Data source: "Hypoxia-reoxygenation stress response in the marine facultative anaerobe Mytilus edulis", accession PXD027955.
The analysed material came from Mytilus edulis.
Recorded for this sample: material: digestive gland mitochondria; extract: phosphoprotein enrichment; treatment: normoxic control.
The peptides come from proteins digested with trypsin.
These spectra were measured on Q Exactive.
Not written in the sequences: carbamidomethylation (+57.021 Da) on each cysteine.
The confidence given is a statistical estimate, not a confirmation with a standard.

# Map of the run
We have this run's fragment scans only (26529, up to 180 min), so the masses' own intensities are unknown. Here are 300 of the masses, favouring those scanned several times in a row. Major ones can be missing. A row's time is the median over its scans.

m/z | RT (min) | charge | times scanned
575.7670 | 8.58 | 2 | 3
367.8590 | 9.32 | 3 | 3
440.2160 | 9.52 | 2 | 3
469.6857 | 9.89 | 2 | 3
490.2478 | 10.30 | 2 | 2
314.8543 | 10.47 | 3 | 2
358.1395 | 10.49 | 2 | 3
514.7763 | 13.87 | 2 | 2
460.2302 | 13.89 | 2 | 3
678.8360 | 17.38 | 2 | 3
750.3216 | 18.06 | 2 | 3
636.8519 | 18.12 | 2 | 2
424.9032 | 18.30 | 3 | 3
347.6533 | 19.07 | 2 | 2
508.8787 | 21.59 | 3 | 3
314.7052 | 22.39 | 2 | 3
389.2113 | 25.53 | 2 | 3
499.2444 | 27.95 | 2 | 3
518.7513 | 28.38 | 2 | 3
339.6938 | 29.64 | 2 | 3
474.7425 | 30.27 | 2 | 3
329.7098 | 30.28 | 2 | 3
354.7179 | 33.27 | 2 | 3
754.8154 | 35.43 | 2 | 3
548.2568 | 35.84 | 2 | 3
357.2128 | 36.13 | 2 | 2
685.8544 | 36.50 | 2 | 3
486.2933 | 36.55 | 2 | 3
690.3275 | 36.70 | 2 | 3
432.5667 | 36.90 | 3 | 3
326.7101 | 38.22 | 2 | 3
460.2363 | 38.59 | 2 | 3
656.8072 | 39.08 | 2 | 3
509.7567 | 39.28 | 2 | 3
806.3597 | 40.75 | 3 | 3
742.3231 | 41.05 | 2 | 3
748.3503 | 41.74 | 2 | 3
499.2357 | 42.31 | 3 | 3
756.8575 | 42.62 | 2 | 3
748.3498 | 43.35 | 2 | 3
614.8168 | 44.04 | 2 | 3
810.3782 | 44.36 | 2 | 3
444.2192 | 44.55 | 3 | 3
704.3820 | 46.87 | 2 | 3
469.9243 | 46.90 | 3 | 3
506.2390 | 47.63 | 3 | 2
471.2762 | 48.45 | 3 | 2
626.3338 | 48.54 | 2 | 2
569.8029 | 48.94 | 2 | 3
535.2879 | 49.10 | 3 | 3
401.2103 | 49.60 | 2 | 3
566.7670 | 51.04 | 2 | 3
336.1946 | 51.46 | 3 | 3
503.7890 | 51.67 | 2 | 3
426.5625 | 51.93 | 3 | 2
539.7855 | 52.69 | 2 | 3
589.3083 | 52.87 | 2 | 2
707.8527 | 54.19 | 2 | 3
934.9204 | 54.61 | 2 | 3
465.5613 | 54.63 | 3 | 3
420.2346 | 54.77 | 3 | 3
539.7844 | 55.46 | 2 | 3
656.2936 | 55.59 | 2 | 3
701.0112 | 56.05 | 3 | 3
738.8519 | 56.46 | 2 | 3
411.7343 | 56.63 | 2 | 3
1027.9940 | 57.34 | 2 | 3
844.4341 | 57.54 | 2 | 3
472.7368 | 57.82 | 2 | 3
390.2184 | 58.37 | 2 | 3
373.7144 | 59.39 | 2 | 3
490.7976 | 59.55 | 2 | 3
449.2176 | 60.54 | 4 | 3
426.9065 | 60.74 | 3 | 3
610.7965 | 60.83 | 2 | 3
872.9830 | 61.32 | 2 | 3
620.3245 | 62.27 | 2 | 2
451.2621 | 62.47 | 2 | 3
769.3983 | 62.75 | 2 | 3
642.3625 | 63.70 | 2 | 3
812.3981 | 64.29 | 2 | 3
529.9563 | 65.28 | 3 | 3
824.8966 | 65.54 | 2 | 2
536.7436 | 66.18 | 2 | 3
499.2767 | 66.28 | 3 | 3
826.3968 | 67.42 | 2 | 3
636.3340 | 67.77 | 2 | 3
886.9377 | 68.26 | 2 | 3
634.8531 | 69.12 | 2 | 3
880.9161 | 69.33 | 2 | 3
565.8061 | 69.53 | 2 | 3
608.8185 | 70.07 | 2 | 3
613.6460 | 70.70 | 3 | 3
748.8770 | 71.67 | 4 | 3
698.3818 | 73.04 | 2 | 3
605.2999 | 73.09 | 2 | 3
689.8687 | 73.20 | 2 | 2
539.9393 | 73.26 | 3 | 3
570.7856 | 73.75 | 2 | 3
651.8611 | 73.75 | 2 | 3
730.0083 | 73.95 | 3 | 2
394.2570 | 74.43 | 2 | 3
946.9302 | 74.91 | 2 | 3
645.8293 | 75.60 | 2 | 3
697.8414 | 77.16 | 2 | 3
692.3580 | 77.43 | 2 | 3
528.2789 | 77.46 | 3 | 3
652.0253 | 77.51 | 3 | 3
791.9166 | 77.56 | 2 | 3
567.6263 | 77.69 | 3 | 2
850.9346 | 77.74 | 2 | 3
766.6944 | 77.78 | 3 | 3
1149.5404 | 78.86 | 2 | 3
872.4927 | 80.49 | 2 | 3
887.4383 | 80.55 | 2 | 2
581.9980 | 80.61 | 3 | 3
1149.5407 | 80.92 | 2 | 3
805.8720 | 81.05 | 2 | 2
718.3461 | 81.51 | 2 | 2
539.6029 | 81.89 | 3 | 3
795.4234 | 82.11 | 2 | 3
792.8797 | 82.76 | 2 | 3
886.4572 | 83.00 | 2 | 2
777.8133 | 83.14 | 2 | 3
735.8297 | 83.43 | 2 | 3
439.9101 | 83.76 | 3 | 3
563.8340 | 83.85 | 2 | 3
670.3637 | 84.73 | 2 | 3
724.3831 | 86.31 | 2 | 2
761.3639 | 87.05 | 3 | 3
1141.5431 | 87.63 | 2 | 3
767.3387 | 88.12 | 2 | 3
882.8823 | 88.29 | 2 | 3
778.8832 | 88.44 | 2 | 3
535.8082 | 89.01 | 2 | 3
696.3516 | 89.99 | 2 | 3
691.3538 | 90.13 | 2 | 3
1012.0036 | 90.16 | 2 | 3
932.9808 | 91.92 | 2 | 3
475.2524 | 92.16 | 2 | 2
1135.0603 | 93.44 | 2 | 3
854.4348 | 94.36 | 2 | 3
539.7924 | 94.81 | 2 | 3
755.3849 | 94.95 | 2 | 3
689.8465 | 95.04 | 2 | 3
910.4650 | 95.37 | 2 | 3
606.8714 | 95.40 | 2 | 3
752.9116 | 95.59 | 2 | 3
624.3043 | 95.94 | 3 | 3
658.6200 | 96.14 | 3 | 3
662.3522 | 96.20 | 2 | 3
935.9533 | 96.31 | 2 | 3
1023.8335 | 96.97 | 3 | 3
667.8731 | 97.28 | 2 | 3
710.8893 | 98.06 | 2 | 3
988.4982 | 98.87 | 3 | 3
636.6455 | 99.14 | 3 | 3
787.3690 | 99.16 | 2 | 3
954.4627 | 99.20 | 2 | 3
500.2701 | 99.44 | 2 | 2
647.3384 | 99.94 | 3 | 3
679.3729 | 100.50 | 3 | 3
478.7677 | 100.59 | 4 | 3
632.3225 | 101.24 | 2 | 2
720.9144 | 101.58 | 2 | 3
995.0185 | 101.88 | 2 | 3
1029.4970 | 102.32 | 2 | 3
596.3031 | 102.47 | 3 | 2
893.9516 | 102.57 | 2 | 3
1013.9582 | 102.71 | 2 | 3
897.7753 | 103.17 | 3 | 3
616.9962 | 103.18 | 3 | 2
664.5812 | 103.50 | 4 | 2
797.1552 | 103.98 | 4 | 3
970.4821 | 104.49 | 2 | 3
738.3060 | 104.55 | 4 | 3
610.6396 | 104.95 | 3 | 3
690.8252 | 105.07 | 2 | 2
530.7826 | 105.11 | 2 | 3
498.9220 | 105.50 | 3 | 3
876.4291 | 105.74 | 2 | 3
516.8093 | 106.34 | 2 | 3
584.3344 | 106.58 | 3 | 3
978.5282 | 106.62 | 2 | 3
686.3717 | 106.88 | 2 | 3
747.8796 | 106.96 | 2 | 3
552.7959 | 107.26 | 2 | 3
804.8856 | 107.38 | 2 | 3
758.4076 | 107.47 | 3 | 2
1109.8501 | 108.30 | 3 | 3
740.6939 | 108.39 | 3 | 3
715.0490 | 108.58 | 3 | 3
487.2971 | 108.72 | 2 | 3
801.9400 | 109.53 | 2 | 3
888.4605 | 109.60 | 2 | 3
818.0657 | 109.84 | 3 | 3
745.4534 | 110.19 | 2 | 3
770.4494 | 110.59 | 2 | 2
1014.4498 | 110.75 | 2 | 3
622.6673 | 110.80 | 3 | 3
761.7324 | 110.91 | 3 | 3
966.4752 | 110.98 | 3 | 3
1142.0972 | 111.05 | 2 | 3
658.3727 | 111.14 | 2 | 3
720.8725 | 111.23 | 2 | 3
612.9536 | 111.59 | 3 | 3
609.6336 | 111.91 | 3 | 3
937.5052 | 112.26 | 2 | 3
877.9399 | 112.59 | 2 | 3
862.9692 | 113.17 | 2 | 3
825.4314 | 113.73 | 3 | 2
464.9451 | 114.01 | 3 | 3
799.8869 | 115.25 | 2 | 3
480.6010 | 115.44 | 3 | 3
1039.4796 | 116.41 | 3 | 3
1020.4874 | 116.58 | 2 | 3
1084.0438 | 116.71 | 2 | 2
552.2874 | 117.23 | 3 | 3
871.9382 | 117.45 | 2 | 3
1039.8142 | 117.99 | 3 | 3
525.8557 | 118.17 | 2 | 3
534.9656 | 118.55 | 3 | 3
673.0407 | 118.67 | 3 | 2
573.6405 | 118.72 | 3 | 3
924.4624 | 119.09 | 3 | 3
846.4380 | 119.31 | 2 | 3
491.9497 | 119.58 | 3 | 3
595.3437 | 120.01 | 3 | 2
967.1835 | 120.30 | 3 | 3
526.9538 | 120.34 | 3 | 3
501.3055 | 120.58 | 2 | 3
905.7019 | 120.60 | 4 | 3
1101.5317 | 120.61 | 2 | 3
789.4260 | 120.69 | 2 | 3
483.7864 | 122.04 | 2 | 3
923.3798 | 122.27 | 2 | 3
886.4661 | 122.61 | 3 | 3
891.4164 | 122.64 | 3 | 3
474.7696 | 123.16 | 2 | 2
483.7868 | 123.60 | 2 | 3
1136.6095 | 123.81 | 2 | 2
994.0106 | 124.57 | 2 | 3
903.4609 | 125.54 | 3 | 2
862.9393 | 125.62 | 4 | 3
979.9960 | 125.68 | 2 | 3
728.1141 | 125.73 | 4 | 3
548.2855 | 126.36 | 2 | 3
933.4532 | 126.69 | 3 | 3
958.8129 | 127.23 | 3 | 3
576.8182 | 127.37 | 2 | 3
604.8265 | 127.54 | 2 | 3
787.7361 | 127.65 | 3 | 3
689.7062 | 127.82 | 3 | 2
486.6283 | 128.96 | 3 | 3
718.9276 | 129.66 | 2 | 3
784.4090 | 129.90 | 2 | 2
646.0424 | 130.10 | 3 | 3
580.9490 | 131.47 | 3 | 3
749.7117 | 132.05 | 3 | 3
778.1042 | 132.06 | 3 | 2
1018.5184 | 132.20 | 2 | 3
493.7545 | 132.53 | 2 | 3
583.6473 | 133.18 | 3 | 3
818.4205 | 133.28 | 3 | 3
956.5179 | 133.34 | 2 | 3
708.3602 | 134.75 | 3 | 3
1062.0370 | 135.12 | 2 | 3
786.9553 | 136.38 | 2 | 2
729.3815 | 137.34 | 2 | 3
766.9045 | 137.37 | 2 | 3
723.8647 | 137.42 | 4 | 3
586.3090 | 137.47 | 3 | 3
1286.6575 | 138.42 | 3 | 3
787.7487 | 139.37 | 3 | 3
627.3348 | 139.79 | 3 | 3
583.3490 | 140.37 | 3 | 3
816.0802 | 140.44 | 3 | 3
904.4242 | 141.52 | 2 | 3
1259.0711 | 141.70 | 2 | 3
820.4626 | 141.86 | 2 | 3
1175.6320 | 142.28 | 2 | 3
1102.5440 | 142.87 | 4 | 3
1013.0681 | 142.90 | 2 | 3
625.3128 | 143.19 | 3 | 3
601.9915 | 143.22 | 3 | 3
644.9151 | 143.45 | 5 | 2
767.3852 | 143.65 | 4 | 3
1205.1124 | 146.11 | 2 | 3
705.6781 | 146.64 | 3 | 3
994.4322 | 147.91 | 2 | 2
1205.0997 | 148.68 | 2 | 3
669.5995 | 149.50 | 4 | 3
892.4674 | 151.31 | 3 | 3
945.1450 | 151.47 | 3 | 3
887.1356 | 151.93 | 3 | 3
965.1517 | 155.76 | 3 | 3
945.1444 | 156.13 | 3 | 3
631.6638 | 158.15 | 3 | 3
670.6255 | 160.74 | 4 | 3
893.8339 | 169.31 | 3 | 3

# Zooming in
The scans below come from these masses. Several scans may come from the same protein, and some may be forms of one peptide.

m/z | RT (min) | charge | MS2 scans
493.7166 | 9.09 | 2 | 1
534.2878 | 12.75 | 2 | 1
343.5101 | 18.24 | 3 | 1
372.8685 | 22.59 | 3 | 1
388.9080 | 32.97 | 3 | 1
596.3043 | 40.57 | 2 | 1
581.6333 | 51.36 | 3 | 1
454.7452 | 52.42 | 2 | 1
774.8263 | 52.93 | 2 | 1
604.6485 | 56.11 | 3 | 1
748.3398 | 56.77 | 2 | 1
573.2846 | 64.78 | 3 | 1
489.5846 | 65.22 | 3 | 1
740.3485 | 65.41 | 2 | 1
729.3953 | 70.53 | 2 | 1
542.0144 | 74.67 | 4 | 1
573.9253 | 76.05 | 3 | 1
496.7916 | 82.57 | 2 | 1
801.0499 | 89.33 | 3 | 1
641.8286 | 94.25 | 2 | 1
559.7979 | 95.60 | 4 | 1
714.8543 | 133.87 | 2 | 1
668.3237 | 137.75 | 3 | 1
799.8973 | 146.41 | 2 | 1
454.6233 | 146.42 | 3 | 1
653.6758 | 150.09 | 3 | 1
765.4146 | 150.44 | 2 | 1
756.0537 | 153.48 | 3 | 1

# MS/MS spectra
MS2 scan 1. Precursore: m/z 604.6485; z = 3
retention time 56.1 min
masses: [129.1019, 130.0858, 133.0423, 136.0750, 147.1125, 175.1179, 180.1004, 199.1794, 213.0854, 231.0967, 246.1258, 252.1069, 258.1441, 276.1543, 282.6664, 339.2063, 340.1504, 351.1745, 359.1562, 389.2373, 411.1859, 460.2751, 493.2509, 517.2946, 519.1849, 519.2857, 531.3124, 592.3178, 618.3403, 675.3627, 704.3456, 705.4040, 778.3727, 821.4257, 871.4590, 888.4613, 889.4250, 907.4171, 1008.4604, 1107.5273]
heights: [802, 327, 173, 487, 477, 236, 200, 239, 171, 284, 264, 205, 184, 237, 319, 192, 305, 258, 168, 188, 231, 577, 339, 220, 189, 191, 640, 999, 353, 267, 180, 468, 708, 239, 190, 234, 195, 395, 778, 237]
Peak assignments: 129.10 y1-H2O; 130.09 y1-NH3; 133.04 immonium C(cam); 147.11 y1; 213.09 internal TE-H2O; 231.10 internal TE; 252.11 internal HN; 351.17 internal HNV; 359.16 internal TEQ; 493.25 b4; 517.29 y4; 519.18 internal CTEQ; 592.32 b5; 618.34 y5; 705.40 b6; 778.37 y6; 907.42 y7; 1008.46 y8; 1107.53 y9
Candidates: {"LQHNVLVTECTEQLK": "99%"}
From: CUL3 (MEDL_20679, A0A8S3RAM4)

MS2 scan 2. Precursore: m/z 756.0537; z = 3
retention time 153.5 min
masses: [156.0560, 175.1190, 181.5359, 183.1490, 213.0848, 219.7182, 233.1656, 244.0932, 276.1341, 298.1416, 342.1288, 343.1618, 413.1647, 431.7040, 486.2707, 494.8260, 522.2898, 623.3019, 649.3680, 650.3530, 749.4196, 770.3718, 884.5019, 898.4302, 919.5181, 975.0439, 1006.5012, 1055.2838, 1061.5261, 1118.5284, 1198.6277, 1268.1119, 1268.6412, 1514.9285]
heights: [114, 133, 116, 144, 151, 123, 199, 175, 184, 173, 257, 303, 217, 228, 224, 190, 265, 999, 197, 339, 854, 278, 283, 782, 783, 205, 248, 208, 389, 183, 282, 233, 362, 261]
Peak assignments: none made
Candidates: unassigned

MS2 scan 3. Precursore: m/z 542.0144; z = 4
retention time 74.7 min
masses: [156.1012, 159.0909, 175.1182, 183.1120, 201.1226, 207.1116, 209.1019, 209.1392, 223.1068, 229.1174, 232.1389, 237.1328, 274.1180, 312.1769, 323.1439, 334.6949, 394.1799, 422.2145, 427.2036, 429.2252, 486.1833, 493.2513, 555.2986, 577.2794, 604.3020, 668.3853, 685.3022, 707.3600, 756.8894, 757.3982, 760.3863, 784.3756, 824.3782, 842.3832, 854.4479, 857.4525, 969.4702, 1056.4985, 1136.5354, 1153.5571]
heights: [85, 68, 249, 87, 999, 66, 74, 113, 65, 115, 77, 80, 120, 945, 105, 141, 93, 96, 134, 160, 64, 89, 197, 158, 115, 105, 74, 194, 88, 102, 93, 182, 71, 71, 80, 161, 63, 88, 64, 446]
Peak assignments: 175.12 y1; 201.12 a2; 209.10 internal AH; 209.14 internal HV-CO; 229.12 b2; 237.13 internal HV; 312.18 y2; 323.14 internal NAH; 334.69 y5++; 394.18 internal ANAH; 422.21 internal NAHV; 427.20 y3; 486.18 internal PSDAD; 555.30 y4; 577.28 y10++; 668.39 y5; 854.45 y7; 969.47 y8; 1056.50 y9; 1136.54 y10-NH3; 1153.56 y10
Candidates: {"DLGSFANAHVPSDADIKDHR": "99%"}
From: SLC4A7 (MEDL_56183, A0A8S3UJN4)

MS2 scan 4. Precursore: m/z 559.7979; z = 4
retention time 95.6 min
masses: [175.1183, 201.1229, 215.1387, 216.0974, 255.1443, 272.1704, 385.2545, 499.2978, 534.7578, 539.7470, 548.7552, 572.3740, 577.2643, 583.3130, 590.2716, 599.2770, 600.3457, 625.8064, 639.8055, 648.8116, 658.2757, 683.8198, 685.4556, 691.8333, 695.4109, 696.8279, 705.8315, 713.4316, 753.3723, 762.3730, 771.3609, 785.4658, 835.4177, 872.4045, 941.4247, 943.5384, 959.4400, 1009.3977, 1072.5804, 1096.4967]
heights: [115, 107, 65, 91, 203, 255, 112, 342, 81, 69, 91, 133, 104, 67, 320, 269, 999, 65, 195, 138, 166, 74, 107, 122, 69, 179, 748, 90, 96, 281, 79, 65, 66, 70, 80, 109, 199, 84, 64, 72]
Peak assignments: 175.12 y1; 201.12 internal TV; 215.14 internal LT; 216.10 internal TN; 255.14 y2-NH3; 272.17 y2; 385.25 y3; 499.30 y4; 539.75 b9-H2O++; 548.76 b9++; 583.31 y5-NH3; 590.27 b10-H2O++; 599.28 b10++; 600.35 y5; 639.81 b11-H2O++; 648.81 b11++; 658.28 b5; 695.41 y6-H2O; 696.83 b12-H2O++; 705.83 b12++; 713.43 y6; 753.37 b13-H2O++; 762.37 b13++; 771.36 b6; 872.40 b7; 941.42 b8-H2O; 959.44 b8; 1096.50 b9
Candidates: {"DRQEELTSHTVNLLTNIPR": "99%"}
From: Synembryn-A (MEDL_45768, A0A8S3TNJ0)

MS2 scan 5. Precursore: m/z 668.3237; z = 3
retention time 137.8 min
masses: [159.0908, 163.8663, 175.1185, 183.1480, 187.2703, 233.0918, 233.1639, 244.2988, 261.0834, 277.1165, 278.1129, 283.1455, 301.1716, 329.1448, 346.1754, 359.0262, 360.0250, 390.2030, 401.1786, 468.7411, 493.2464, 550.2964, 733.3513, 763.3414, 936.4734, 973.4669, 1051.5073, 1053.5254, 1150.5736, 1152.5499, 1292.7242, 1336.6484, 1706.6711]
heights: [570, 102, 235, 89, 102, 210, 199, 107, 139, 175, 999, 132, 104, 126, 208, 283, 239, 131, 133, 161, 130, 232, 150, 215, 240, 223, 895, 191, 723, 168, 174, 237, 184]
Peak assignments: 159.09 immonium W; 175.12 y1; 261.08 b2-NH3; 277.12 internal FE; 278.11 b2; 390.20 internal LFE; 401.18 internal WVD; 468.74 y7++; 550.30 y4; 733.35 y11++; 936.47 y7; 1051.51 y8; 1150.57 y9; 1336.65 y10
Candidates: {"YNLFEWVDEEKVFER": "99%"}
From: Uridylate-specific endoribonuclease (MEDL_32961, A0A8S3SFS2)

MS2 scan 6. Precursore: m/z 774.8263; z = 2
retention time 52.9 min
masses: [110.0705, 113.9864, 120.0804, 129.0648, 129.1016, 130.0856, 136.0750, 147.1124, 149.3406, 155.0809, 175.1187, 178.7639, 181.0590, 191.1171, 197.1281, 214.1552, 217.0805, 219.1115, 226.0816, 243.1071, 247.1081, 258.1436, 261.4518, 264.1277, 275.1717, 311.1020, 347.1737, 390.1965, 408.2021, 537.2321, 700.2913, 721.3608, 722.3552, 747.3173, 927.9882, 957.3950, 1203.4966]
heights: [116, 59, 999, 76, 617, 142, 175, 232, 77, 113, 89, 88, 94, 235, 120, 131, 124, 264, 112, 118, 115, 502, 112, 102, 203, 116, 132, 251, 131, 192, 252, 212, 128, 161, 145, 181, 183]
Peak assignments: 120.08 immonium F; 129.10 y1-H2O; 130.09 y1-NH3; 136.08 immonium Y; 147.11 y1; 191.12 a2; 219.11 b2; 243.11 internal QN; 258.14 y2-NH3; 275.17 y2; 347.17 b3; 390.20 y3; 537.23 y4; 700.29 y5; 957.40 y7
Candidates: {"FAQNMEQYM[Oxidation]DQK": "99%"}
From: Phosphoinositide phospholipase C (MEDL_26753, A0A8S3RT83)

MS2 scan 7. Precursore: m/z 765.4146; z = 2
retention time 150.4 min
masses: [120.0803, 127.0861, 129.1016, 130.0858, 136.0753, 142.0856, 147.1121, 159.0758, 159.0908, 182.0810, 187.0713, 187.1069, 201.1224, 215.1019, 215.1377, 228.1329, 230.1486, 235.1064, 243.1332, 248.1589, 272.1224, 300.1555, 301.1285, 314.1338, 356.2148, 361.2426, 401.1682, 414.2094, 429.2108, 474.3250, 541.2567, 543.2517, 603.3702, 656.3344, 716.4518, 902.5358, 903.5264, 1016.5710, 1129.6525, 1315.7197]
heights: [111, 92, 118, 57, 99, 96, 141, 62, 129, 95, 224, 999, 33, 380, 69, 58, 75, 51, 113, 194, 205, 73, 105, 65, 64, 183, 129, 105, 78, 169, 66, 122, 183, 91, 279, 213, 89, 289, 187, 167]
Peak assignments: 129.10 y1-H2O; 130.09 y1-NH3; 147.11 y1; 159.08 internal GE-CO; 159.09 immonium W; 187.07 internal GE; 187.11 a2; 215.10 b2; 215.14 internal LT; 228.13 internal LN; 230.15 y2-H2O; 243.13 internal EL; 248.16 y2; 272.12 b3; 300.16 internal GEL; 301.13 internal NW; 356.21 internal LEI; 361.24 y3; 401.17 b4; 414.21 internal LNW; 429.21 internal WLE; 474.33 y4; 543.25 internal ELNW; 603.37 y5; 716.45 y6; 902.54 y7; 1016.57 y8; 1129.65 y9; 1315.72 y11
Candidates: {"DVGELNWLEILTK": "99%"}
From: Uncharacterized protein (MEDL_38082, A0A8S3SV63)

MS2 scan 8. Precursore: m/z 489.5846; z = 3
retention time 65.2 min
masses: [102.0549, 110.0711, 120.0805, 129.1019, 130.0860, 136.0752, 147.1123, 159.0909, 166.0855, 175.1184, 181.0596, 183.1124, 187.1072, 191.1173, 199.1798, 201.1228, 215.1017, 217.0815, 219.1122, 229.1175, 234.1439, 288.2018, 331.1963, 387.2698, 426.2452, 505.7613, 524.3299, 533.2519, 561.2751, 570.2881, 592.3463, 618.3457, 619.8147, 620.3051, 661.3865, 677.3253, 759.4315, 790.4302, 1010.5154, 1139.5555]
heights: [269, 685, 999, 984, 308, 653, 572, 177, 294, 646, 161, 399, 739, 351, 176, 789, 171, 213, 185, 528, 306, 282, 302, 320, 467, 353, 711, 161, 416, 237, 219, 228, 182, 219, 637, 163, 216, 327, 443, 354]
Peak assignments: 102.05 immonium E; 110.07 immonium H; 136.08 immonium Y; 175.12 y1; 187.11 internal DV-CO; 201.12 a2; 215.10 internal DV; 229.12 b2; 288.20 y2; 331.20 y5++; 387.27 y3; 505.76 y8++; 524.33 y4; 561.28 y9-H2O++; 619.81 y10++; 661.39 y5; 790.43 y6; 1010.52 y8; 1139.56 y9
Candidates: {"IDVEGYEHHVLR": "99%"}
From: Methyltransferase FkbM domain-containing protein (MEDL_46342, A0A8S3TIX9)

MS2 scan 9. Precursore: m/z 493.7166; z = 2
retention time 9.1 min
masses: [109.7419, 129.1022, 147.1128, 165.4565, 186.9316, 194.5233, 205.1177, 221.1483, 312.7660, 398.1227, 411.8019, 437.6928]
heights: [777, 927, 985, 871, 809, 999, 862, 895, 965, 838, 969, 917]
Peak assignments: none made
Candidates: unidentified

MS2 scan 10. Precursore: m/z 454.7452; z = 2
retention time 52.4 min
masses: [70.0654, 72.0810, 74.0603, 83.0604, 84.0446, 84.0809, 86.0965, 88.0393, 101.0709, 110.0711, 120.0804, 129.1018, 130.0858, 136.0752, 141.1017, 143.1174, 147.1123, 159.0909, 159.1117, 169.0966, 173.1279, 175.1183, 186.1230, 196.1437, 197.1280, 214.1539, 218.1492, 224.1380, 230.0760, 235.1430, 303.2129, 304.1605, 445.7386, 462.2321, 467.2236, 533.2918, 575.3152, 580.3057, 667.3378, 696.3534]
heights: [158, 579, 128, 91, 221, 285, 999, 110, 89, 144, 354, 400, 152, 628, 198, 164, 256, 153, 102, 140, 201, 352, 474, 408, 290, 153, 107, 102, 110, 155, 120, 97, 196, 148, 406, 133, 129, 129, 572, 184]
Peak assignments: 84.04 immonium E-H2O; 86.10 immonium L/I; 101.07 a1; 136.08 immonium Y; 175.12 y1; 214.15 a2; 224.14 b2-H2O; 304.16 y2; 445.74 p-H2O++; 467.22 y3; 580.31 y4; 667.34 y5
Candidates: {"QLSLYER": "99%"}
From: Large ribosomal subunit protein mL39 (MEDL_63005, A0A8S3V1X5)

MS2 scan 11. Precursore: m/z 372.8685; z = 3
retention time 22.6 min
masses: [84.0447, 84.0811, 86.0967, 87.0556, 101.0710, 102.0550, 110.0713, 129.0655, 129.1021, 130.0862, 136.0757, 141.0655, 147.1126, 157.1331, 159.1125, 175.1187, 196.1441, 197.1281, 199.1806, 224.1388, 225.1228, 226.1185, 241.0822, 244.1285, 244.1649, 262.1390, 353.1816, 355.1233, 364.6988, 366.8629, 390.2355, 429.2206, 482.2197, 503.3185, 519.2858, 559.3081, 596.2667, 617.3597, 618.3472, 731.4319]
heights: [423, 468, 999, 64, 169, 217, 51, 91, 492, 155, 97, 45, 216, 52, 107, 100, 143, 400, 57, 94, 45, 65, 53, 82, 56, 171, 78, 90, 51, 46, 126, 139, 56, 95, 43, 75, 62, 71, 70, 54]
Peak assignments: 84.04 immonium E-H2O; 84.08 immonium K-NH3; 86.10 immonium L/I; 87.06 immonium N; 101.07 a1; 102.06 immonium E; 129.10 y1-H2O; 130.09 y1-NH3; 147.11 y1; 224.14 b2-H2O; 225.12 b2-NH3; 244.13 y2-H2O; 262.14 y2; 353.18 b3-H2O; 364.70 y6-H2O++; 366.86 p-H2O+++; 390.24 y3; 429.22 y7-H2O++; 482.22 b4-H2O; 503.32 y4; 596.27 b5-H2O; 617.36 y5
Candidates: {"QLEENLKDK": "99%"}
From: SLC4A7 (MEDL_56183, A0A8S3UJN4)

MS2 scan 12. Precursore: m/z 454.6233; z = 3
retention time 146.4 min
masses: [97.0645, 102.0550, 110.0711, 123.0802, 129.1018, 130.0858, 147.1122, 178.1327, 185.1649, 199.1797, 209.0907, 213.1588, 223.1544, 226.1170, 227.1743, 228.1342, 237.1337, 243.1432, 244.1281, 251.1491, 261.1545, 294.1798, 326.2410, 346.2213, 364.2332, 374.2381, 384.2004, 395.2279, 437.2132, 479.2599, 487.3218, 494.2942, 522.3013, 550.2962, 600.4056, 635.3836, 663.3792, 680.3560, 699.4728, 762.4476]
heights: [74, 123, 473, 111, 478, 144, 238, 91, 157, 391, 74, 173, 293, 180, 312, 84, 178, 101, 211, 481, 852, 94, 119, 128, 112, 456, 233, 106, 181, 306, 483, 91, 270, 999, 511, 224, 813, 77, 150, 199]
Peak assignments: 110.07 immonium H; 129.10 y1-H2O; 130.09 y1-NH3; 147.11 y1; 243.14 y2-H2O; 244.13 y2-NH3; 261.15 y2; 374.24 y3; 487.32 y4; 600.41 y5; 762.45 b6
Candidates: {"QHLARRLLLNK": "98%"}
From: CUL3 (MEDL_20679, A0A8S3RAM4)

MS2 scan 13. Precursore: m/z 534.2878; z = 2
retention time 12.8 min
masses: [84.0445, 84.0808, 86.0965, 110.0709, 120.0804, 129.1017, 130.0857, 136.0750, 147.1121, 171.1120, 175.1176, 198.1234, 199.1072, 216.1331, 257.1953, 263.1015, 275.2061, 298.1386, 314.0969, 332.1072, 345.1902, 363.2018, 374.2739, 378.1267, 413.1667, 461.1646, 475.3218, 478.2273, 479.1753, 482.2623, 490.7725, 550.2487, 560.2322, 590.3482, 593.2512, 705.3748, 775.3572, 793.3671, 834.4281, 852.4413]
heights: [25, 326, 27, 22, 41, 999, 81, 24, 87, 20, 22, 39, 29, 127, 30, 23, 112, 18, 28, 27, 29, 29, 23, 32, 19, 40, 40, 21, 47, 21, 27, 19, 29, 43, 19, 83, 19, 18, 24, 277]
Peak assignments: 84.04 immonium E-H2O; 84.08 immonium K-NH3; 86.10 immonium L/I; 120.08 immonium F; 129.10 y1-H2O; 130.09 y1-NH3; 147.11 y1; 198.12 b2-H2O; 199.11 b2-NH3; 216.13 b2; 345.19 b3-H2O; 363.20 b3; 482.26 y8-NH3++; 490.77 y8++; 705.37 y6; 834.43 y7-H2O; 852.44 y7
Candidates: {"SKFSLEQTK": "85%", "another sequence or form": "15%"}

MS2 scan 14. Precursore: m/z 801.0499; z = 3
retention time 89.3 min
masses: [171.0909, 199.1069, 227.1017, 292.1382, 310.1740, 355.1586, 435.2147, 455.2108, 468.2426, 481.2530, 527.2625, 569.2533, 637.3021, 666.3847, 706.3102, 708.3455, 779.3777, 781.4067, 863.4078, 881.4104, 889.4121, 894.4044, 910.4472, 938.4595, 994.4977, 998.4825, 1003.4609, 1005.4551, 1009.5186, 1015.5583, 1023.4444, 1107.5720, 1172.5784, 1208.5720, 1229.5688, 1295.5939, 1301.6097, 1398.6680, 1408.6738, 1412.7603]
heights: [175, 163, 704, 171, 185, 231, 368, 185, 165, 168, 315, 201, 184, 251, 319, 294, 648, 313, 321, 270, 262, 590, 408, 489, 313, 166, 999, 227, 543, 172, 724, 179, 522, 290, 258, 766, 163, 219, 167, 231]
Peak assignments: none made
Candidates: no confident match

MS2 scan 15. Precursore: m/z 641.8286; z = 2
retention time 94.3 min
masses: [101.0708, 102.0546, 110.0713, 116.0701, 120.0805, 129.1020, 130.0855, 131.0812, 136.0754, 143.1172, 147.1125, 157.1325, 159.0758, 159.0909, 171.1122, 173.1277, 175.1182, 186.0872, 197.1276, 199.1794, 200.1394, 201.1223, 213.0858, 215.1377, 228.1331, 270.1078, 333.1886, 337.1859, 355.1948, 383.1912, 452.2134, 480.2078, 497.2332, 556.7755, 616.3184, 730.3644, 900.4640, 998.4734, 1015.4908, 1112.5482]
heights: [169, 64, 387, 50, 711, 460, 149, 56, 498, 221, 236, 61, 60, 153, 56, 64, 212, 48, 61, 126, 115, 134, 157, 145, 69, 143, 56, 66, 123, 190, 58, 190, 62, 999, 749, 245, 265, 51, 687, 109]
Peak assignments: 131.08 internal TG-CO; 143.12 a2; 159.08 internal TG; 159.09 immonium W; 171.11 b2; 175.12 y1; 200.14 internal LN-CO; 213.09 internal PN[Deamidated]; 228.13 internal LN; 270.11 internal PN[Deamidated]G; 333.19 y3; 355.19 a4; 383.19 b4; 497.23 internal PN[Deamidated]GLN; 556.78 y10++; 616.32 y5; 730.36 y6; 900.46 y8; 998.47 y9-NH3; 1015.49 y9; 1112.55 y10
Candidates: {"GLPN[Deamidated]GLNPWTGR": "99%"}
From: Chitin-binding type-2 domain-containing protein (MEDL_1454, A0A8S3PRA8)

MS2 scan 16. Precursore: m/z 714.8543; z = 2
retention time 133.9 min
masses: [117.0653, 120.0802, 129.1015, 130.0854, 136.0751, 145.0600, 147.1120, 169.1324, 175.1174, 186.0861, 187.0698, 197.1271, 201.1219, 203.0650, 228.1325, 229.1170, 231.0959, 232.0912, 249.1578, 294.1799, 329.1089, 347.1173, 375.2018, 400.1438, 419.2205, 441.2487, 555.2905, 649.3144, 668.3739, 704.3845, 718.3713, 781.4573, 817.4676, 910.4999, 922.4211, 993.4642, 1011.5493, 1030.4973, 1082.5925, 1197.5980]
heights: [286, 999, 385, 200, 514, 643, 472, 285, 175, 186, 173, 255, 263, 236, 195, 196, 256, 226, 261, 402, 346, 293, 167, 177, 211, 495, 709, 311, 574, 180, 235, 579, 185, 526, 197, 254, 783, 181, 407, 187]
Peak assignments: 117.07 a2; 120.08 immonium F; 129.10 y1-H2O; 130.09 y1-NH3; 145.06 b2; 147.11 y1; 187.07 internal DA; 203.07 internal SD; 228.13 internal LN; 231.10 internal TE; 232.09 b3; 294.18 y2; 329.11 b4-H2O; 347.12 b4; 375.20 internal LNF; 400.14 b5-H2O; 441.25 y3; 555.29 y4; 668.37 y5; 781.46 y6; 910.50 y7; 1011.55 y8; 1082.59 y9
Candidates: {"SGSDATEILNFFK": "99%"}
From: Methyltransferase FkbM domain-containing protein (MEDL_46342, A0A8S3TIX9)

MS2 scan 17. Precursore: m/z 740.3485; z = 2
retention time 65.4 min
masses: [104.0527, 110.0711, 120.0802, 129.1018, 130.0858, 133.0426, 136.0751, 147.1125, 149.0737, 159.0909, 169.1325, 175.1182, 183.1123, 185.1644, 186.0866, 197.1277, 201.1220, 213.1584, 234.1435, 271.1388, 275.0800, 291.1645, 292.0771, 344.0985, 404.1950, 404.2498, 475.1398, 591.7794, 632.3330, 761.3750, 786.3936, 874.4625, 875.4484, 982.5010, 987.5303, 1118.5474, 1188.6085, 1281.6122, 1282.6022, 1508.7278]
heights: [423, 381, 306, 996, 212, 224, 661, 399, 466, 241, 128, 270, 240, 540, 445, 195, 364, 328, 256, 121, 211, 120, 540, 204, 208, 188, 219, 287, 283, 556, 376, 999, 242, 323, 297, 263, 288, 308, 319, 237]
Peak assignments: 104.05 immonium M; 129.10 y1-H2O; 130.09 y1-NH3; 133.04 immonium C(cam); 147.11 y1; 234.14 y2; 291.16 y3; 292.08 b2; 404.25 y4; 475.14 b4-H2O; 632.33 y6; 761.38 y7; 874.46 y8; 987.53 y9; 1188.61 y11
Candidates: {"MCNSIIENNLGSK": "99%"}
From: Methyltransferase FkbM domain-containing protein (MEDL_46342, A0A8S3TIX9)

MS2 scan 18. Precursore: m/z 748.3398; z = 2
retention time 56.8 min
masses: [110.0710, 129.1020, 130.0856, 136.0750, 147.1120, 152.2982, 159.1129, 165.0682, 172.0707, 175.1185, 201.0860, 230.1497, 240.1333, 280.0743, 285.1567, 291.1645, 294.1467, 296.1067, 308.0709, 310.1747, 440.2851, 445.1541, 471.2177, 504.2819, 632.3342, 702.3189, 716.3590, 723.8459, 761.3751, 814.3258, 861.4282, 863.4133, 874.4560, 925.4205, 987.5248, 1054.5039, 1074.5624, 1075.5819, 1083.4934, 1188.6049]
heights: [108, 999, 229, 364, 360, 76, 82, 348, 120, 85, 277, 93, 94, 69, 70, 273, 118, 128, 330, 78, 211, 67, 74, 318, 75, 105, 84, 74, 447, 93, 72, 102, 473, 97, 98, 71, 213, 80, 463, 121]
Relative to scan 17, the neutral mass is about 15.98 Da heavier. Recurring here: scan 17's y1, y3, y6, y7, y8 and y11.
Peak assignments: 129.10 y1-H2O; 130.09 y1-NH3; 147.11 y1; 280.07 a2; 291.16 y3; 308.07 b2; 471.22 internal IENN; 632.33 y6; 761.38 y7; 874.46 y8; 1074.56 y10; 1188.60 y11
Candidates: {"M[Oxidation]CNSIIENNLGSK": "90%"}
From: Methyltransferase FkbM domain-containing protein (MEDL_46342, A0A8S3TIX9)

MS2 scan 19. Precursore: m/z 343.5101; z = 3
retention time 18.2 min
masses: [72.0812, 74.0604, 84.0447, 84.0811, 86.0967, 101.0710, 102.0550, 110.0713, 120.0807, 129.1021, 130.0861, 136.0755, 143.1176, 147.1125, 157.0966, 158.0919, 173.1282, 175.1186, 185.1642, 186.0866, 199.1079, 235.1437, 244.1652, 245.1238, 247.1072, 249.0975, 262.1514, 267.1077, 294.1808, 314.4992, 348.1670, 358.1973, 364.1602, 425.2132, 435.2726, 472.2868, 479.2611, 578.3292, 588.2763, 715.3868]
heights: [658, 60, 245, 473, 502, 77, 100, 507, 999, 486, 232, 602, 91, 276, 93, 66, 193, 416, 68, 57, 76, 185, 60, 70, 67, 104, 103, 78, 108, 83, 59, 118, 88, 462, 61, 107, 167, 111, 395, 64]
Peak assignments: 72.08 immonium V; 74.06 y1++; 84.04 immonium E-H2O; 84.08 immonium K-NH3; 101.07 immonium Q; 102.06 immonium E; 110.07 immonium H; 120.08 immonium F; 129.10 y1-H2O; 130.09 y1-NH3; 147.11 y1; 157.10 a2; 294.18 y2; 314.50 y8+++; 358.20 y6++; 364.16 internal PEH; 479.26 y4; 578.33 y5; 715.39 y6
Candidates: {"SPEHVGQFK": "99%"}
From: Uridylate-specific endoribonuclease (MEDL_32961, A0A8S3SFS2)

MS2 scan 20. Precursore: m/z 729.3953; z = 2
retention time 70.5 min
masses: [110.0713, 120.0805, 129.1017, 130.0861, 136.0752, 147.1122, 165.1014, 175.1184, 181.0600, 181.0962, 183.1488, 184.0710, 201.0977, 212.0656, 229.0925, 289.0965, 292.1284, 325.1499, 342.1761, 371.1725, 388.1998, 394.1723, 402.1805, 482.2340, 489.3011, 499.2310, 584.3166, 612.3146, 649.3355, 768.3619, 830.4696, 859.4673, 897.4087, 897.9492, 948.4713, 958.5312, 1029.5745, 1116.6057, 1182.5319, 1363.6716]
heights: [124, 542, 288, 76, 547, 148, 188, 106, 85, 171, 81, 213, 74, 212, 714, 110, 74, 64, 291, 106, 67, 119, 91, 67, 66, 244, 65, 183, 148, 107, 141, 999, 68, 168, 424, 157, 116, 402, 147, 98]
Peak assignments: 129.10 y1-H2O; 130.09 y1-NH3; 147.11 y1; 201.10 a2; 212.07 b2-NH3; 229.09 b2; 289.10 internal CQ; 325.15 b3-NH3; 342.18 b3; 371.17 internal PIC; 402.18 internal ICQ; 482.23 b5-H2O; 489.30 y4; 499.23 internal PICQ; 612.31 internal PICQI; 649.34 y5; 859.47 y7; 958.53 y8; 1029.57 y9; 1116.61 y10
Candidates: {"NNISAVPICQITK": "99%"}
From: Uncharacterized protein (MEDL_38082, A0A8S3SV63)

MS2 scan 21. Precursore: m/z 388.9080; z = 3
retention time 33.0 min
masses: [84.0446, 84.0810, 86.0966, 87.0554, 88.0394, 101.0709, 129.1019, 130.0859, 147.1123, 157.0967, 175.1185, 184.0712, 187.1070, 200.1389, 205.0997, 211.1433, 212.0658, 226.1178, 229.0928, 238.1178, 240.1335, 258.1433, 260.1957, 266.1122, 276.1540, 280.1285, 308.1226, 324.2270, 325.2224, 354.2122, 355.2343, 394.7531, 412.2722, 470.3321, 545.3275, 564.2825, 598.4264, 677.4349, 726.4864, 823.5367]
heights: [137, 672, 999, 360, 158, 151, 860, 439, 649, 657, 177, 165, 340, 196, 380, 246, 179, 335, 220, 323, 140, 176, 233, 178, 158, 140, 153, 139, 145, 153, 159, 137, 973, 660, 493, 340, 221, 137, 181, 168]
Peak assignments: 84.04 immonium Q-NH3; 84.08 immonium K-NH3; 86.10 immonium L/I; 87.06 a1; 101.07 immonium Q; 129.10 y1-H2O; 130.09 y1-NH3; 147.11 y1; 211.14 internal LP; 212.07 b2-NH3; 226.12 internal PQ; 229.09 b2; 260.20 y2; 324.23 internal PLL; 354.21 internal PQK; 355.23 y6-NH3++; 412.27 y7++; 470.33 y4; 598.43 y5; 677.43 internal PQKPLL; 726.49 y6; 823.54 y7
Candidates: {"NNLPQKPLLK": "99%"}
From: Uncharacterized protein (MEDL_68361, A0A8S3VGG7)

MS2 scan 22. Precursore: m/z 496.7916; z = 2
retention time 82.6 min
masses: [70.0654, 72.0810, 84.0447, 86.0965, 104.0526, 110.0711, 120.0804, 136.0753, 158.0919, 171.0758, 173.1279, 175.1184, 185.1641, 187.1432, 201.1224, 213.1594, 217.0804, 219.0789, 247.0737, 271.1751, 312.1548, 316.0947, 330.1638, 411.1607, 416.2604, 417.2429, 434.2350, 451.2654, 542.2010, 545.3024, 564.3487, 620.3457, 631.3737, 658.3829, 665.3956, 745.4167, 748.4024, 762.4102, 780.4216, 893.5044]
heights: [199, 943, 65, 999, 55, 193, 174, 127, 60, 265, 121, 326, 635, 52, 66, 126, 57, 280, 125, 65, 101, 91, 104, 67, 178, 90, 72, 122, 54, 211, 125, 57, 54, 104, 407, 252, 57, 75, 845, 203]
Peak assignments: 72.08 immonium V; 86.10 immonium L/I; 136.08 immonium Y; 158.09 y1-NH3; 175.12 y1; 185.16 a2; 213.16 b2; 217.08 internal DT; 271.18 y2-NH3; 312.15 internal LDT-H2O; 330.16 internal LDT; 434.24 y3-NH3; 451.27 y3; 564.35 y4; 665.40 y5; 762.41 y6-H2O; 780.42 y6; 893.50 y7
Candidates: {"VLDTLYLR": "99%"}
From: SLC4A7 (MEDL_56183, A0A8S3UJN4)
Probable second peptide in the scan: SGHEMVVDTLLER (3+, m/z 495.92): 411.16 b4; 417.24 y3; 542.20 b5; 631.37 y5

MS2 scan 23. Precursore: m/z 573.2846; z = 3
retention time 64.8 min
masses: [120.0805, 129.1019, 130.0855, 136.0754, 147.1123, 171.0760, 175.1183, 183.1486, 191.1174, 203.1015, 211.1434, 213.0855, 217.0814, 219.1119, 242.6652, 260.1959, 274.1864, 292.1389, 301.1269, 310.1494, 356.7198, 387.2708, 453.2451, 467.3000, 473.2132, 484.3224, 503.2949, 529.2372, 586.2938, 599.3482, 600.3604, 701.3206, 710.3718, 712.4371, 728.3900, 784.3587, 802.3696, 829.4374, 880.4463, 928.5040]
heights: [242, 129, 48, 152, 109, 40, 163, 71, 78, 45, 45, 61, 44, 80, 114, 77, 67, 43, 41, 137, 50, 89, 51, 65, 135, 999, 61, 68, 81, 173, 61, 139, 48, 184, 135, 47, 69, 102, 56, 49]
Peak assignments: 136.08 immonium Y; 175.12 y1; 183.15 internal PI-CO; 211.14 internal PI; 213.09 internal DP; 217.08 internal DT; 242.67 y4++; 274.19 y2; 292.14 b3-H2O; 301.13 internal HY; 310.15 b3; 387.27 y3; 467.30 y4-NH3; 473.21 b4; 484.32 y4; 529.24 internal HYLD; 586.29 b5; 599.35 y5; 701.32 b6; 728.39 y6; 784.36 b7-H2O; 802.37 b7; 829.44 y7
Candidates: {"ATHYLDTSTEDPIVR": "99%"}
From: CUL3 (MEDL_20679, A0A8S3RAM4)

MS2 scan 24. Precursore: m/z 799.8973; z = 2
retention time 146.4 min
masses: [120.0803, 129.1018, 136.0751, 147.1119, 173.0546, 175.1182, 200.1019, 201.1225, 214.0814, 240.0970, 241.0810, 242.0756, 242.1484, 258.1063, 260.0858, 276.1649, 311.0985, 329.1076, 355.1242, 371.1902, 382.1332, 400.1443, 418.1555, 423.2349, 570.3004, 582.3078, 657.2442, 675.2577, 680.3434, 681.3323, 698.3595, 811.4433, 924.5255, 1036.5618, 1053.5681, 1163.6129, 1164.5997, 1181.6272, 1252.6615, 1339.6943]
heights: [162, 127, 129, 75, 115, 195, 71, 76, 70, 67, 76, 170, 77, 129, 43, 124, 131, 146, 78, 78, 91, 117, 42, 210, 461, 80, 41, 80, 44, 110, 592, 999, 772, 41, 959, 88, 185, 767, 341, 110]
Peak assignments: 120.08 immonium F; 173.05 b2; 175.12 y1; 200.10 internal AQ; 240.10 internal QE-H2O; 242.08 b3-H2O; 242.15 internal IQ; 258.11 internal QE; 260.09 b3; 276.16 y2; 329.11 b4-H2O; 371.19 internal QEI; 400.14 b5-H2O; 418.16 b5; 423.23 y3; 570.30 y4; 582.31 y9-H2O++; 657.24 b7-H2O; 675.26 b7; 680.34 y5-H2O; 681.33 y5-NH3; 698.36 y5; 811.44 y6; 924.53 y7; 1053.57 y8; 1163.61 y9-H2O; 1164.60 y9-NH3; 1181.63 y9; 1252.66 y10; 1339.69 y11
Candidates: {"DGSSAQEIIQFFTR": "99%"}
From: Methyltransferase FkbM domain-containing protein (MEDL_46342, A0A8S3TIX9)

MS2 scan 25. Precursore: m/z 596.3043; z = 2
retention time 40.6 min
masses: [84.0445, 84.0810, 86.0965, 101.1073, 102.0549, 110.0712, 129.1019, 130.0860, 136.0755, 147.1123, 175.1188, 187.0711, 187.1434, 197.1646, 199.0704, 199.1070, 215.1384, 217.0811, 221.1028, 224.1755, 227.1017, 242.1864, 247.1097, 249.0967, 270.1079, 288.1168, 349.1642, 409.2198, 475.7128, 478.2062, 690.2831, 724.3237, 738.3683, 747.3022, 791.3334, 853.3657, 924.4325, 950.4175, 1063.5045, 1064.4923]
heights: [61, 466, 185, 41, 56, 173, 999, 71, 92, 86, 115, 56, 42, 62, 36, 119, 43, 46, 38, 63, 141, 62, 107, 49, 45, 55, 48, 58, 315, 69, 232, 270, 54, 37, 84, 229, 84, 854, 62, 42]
Peak assignments: 84.04 immonium E-H2O; 84.08 immonium K-NH3; 86.10 immonium L/I; 101.11 a1; 102.05 immonium E; 175.12 y1; 224.18 b2-H2O; 242.19 b2; 409.22 y3; 475.71 y8++; 724.32 y6; 853.37 y7; 950.42 y8; 1063.50 y9
Candidates: {"KLPEEGESFR": "99%"}
From: Synembryn-A (MEDL_45768, A0A8S3TNJ0)

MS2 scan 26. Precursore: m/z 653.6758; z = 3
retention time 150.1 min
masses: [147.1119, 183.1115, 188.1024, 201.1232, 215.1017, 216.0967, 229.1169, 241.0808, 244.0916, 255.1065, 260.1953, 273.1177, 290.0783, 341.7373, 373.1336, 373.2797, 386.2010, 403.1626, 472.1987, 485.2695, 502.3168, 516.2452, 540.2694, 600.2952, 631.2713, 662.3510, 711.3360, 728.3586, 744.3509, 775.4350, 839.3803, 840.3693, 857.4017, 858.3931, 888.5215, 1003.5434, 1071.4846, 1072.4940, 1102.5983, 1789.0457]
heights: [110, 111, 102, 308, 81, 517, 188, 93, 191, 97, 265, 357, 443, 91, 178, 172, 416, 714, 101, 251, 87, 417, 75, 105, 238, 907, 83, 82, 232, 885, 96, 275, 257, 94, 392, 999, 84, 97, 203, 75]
Peak assignments: 147.11 y1; 188.10 a2; 201.12 internal EV-CO; 215.10 internal VD; 216.10 b2; 229.12 internal EV; 244.09 internal DQ; 255.11 b3-H2O; 260.20 y2; 273.12 b3; 290.08 internal CE; 373.13 internal DQE; 373.28 y3; 386.20 b4; 403.16 internal ICE; 472.20 internal VDQE; 485.27 b5; 502.32 y4; 516.25 internal LICE; 600.30 b6; 662.35 y5; 728.36 b7; 775.44 y6; 839.38 b8-H2O; 840.37 b8-NH3; 857.40 b8; 888.52 y7; 1003.54 y8; 1071.48 b10; 1072.49 b10 isotope
Candidates: {"NTGLVDQEVDLICEILK": "99%"}
From: Synembryn-A (MEDL_45768, A0A8S3TNJ0)

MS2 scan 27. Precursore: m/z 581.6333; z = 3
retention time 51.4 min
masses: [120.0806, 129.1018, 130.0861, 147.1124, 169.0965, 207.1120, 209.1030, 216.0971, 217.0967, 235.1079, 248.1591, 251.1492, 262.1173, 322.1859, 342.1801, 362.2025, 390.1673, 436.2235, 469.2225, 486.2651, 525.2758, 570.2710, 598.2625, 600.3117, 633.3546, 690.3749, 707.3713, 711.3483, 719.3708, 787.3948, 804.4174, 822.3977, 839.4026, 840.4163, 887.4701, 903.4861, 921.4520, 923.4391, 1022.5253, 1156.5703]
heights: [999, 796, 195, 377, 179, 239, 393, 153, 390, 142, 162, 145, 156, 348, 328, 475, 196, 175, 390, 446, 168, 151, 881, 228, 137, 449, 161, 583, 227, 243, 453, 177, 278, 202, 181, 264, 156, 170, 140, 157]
Peak assignments: 120.08 immonium F; 129.10 y1-H2O; 130.09 y1-NH3; 147.11 y1; 207.11 a2; 217.10 b2-H2O; 235.11 b2; 570.27 y11-NH3++; 719.37 y14++; 887.47 y9-H2O; 1156.57 y11
Candidates: {"FSAPALHNNANSLSTAK": "90%"}
From: SLC4A7 (MEDL_56183, A0A8S3UJN4)
Probable second peptide in the scan: AHIM[Oxidation]EIQVNGGTISQK (3+, m/z 581.30): 209.10 b2; 322.19 b3; 362.20 y3; 469.22 b4; 598.26 b5; 633.35 y6; 690.37 y7; 711.35 b6; 804.42 y8; 839.40 b7; 903.49 y9

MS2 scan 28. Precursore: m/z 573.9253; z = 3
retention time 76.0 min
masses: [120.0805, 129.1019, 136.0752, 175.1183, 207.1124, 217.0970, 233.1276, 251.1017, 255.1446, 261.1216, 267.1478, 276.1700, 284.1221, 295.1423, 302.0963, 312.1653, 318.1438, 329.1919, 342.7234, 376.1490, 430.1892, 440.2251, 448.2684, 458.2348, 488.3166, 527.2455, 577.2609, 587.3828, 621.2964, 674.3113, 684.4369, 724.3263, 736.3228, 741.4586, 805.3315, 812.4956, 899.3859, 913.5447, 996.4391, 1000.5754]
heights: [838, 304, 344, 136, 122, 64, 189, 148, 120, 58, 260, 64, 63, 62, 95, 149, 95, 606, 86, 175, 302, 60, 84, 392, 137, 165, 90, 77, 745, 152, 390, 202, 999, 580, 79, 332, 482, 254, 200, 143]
Peak assignments: none made
Candidates: not identified

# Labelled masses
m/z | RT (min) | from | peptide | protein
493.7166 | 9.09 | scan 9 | unknown | -
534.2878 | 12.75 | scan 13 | SKFSLEQTK | -
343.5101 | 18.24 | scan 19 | SPEHVGQFK | Uridylate-specific endoribonuclease (A0A8S3SFS2)
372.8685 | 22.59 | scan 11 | QLEENLKDK | SLC4A7 (A0A8S3UJN4)
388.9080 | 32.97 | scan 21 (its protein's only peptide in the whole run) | NNLPQKPLLK | Uncharacterized protein (A0A8S3VGG7) (rests on one peptide)
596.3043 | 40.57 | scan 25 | KLPEEGESFR | Synembryn-A (A0A8S3TNJ0)
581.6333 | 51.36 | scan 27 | FSAPALHNNANSLSTAK | SLC4A7 (A0A8S3UJN4)
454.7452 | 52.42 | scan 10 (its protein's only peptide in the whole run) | QLSLYER | Large ribosomal subunit protein mL39 (A0A8S3V1X5) (rests on one peptide)
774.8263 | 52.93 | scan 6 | FAQNMEQYM[Oxidation]DQK | Phosphoinositide phospholipase C (A0A8S3RT83)
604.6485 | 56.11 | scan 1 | LQHNVLVTECTEQLK | CUL3 (A0A8S3RAM4)
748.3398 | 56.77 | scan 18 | M[Oxidation]CNSIIENNLGSK | Methyltransferase FkbM domain-containing protein (A0A8S3TIX9)
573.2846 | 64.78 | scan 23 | ATHYLDTSTEDPIVR | CUL3 (A0A8S3RAM4)
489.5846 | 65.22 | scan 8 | IDVEGYEHHVLR | Methyltransferase FkbM domain-containing protein (A0A8S3TIX9)
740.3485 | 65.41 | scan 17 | MCNSIIENNLGSK | Methyltransferase FkbM domain-containing protein (A0A8S3TIX9)
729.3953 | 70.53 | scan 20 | NNISAVPICQITK | Uncharacterized protein (A0A8S3SV63)
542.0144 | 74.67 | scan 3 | DLGSFANAHVPSDADIKDHR | SLC4A7 (A0A8S3UJN4)
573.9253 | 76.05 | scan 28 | unknown | -
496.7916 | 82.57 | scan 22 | VLDTLYLR | SLC4A7 (A0A8S3UJN4)
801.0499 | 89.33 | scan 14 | unknown | -
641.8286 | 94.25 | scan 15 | GLPN[Deamidated]GLNPWTGR | Chitin-binding type-2 domain-containing protein (A0A8S3PRA8)
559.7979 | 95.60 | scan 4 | DRQEELTSHTVNLLTNIPR | Synembryn-A (A0A8S3TNJ0)
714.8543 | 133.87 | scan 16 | SGSDATEILNFFK | Methyltransferase FkbM domain-containing protein (A0A8S3TIX9)
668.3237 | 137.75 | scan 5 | YNLFEWVDEEKVFER | Uridylate-specific endoribonuclease (A0A8S3SFS2)
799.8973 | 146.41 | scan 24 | DGSSAQEIIQFFTR | Methyltransferase FkbM domain-containing protein (A0A8S3TIX9)
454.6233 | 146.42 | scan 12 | QHLARRLLLNK | CUL3 (A0A8S3RAM4)
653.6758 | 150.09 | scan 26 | NTGLVDQEVDLICEILK | Synembryn-A (A0A8S3TNJ0)
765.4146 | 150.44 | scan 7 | DVGELNWLEILTK | Uncharacterized protein (A0A8S3SV63)
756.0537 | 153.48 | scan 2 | unknown | -

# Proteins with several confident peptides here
- Scans 1, 12 and 23: 3 peptides of CUL3 (MEDL_20679, A0A8S3RAM4). These scans cover residues 240-254, 427-437 and 714-728 of its 765 residues.
- Scans 3, 11, 22 and 27: 4 peptides of SLC4A7 (MEDL_56183, A0A8S3UJN4). These scans cover residues 15-34, 189-205 and 238-254 of its 298 residues.
- Scans 4, 25 and 26: 3 peptides of Synembryn-A (MEDL_45768, A0A8S3TNJ0). These scans cover residues 216-232, 273-291 and 381-390 of its 549 residues.
- Scans 5 and 19: 2 peptides of Uridylate-specific endoribonuclease (MEDL_32961, A0A8S3SFS2). These scans cover residues 20-34 and 91-99 of its 248 residues.
- Scans 7 and 20: 2 peptides of Uncharacterized protein (MEDL_38082, A0A8S3SV63). These scans cover residues 102-114 and 219-231 of its 345 residues.
- Scans 8, 16, 17, 18 and 24: 4 peptides of Methyltransferase FkbM domain-containing protein (MEDL_46342, A0A8S3TIX9). These scans cover residues 908-919, 942-955, 1329-1341 and 1506-1518 of its 1669 residues.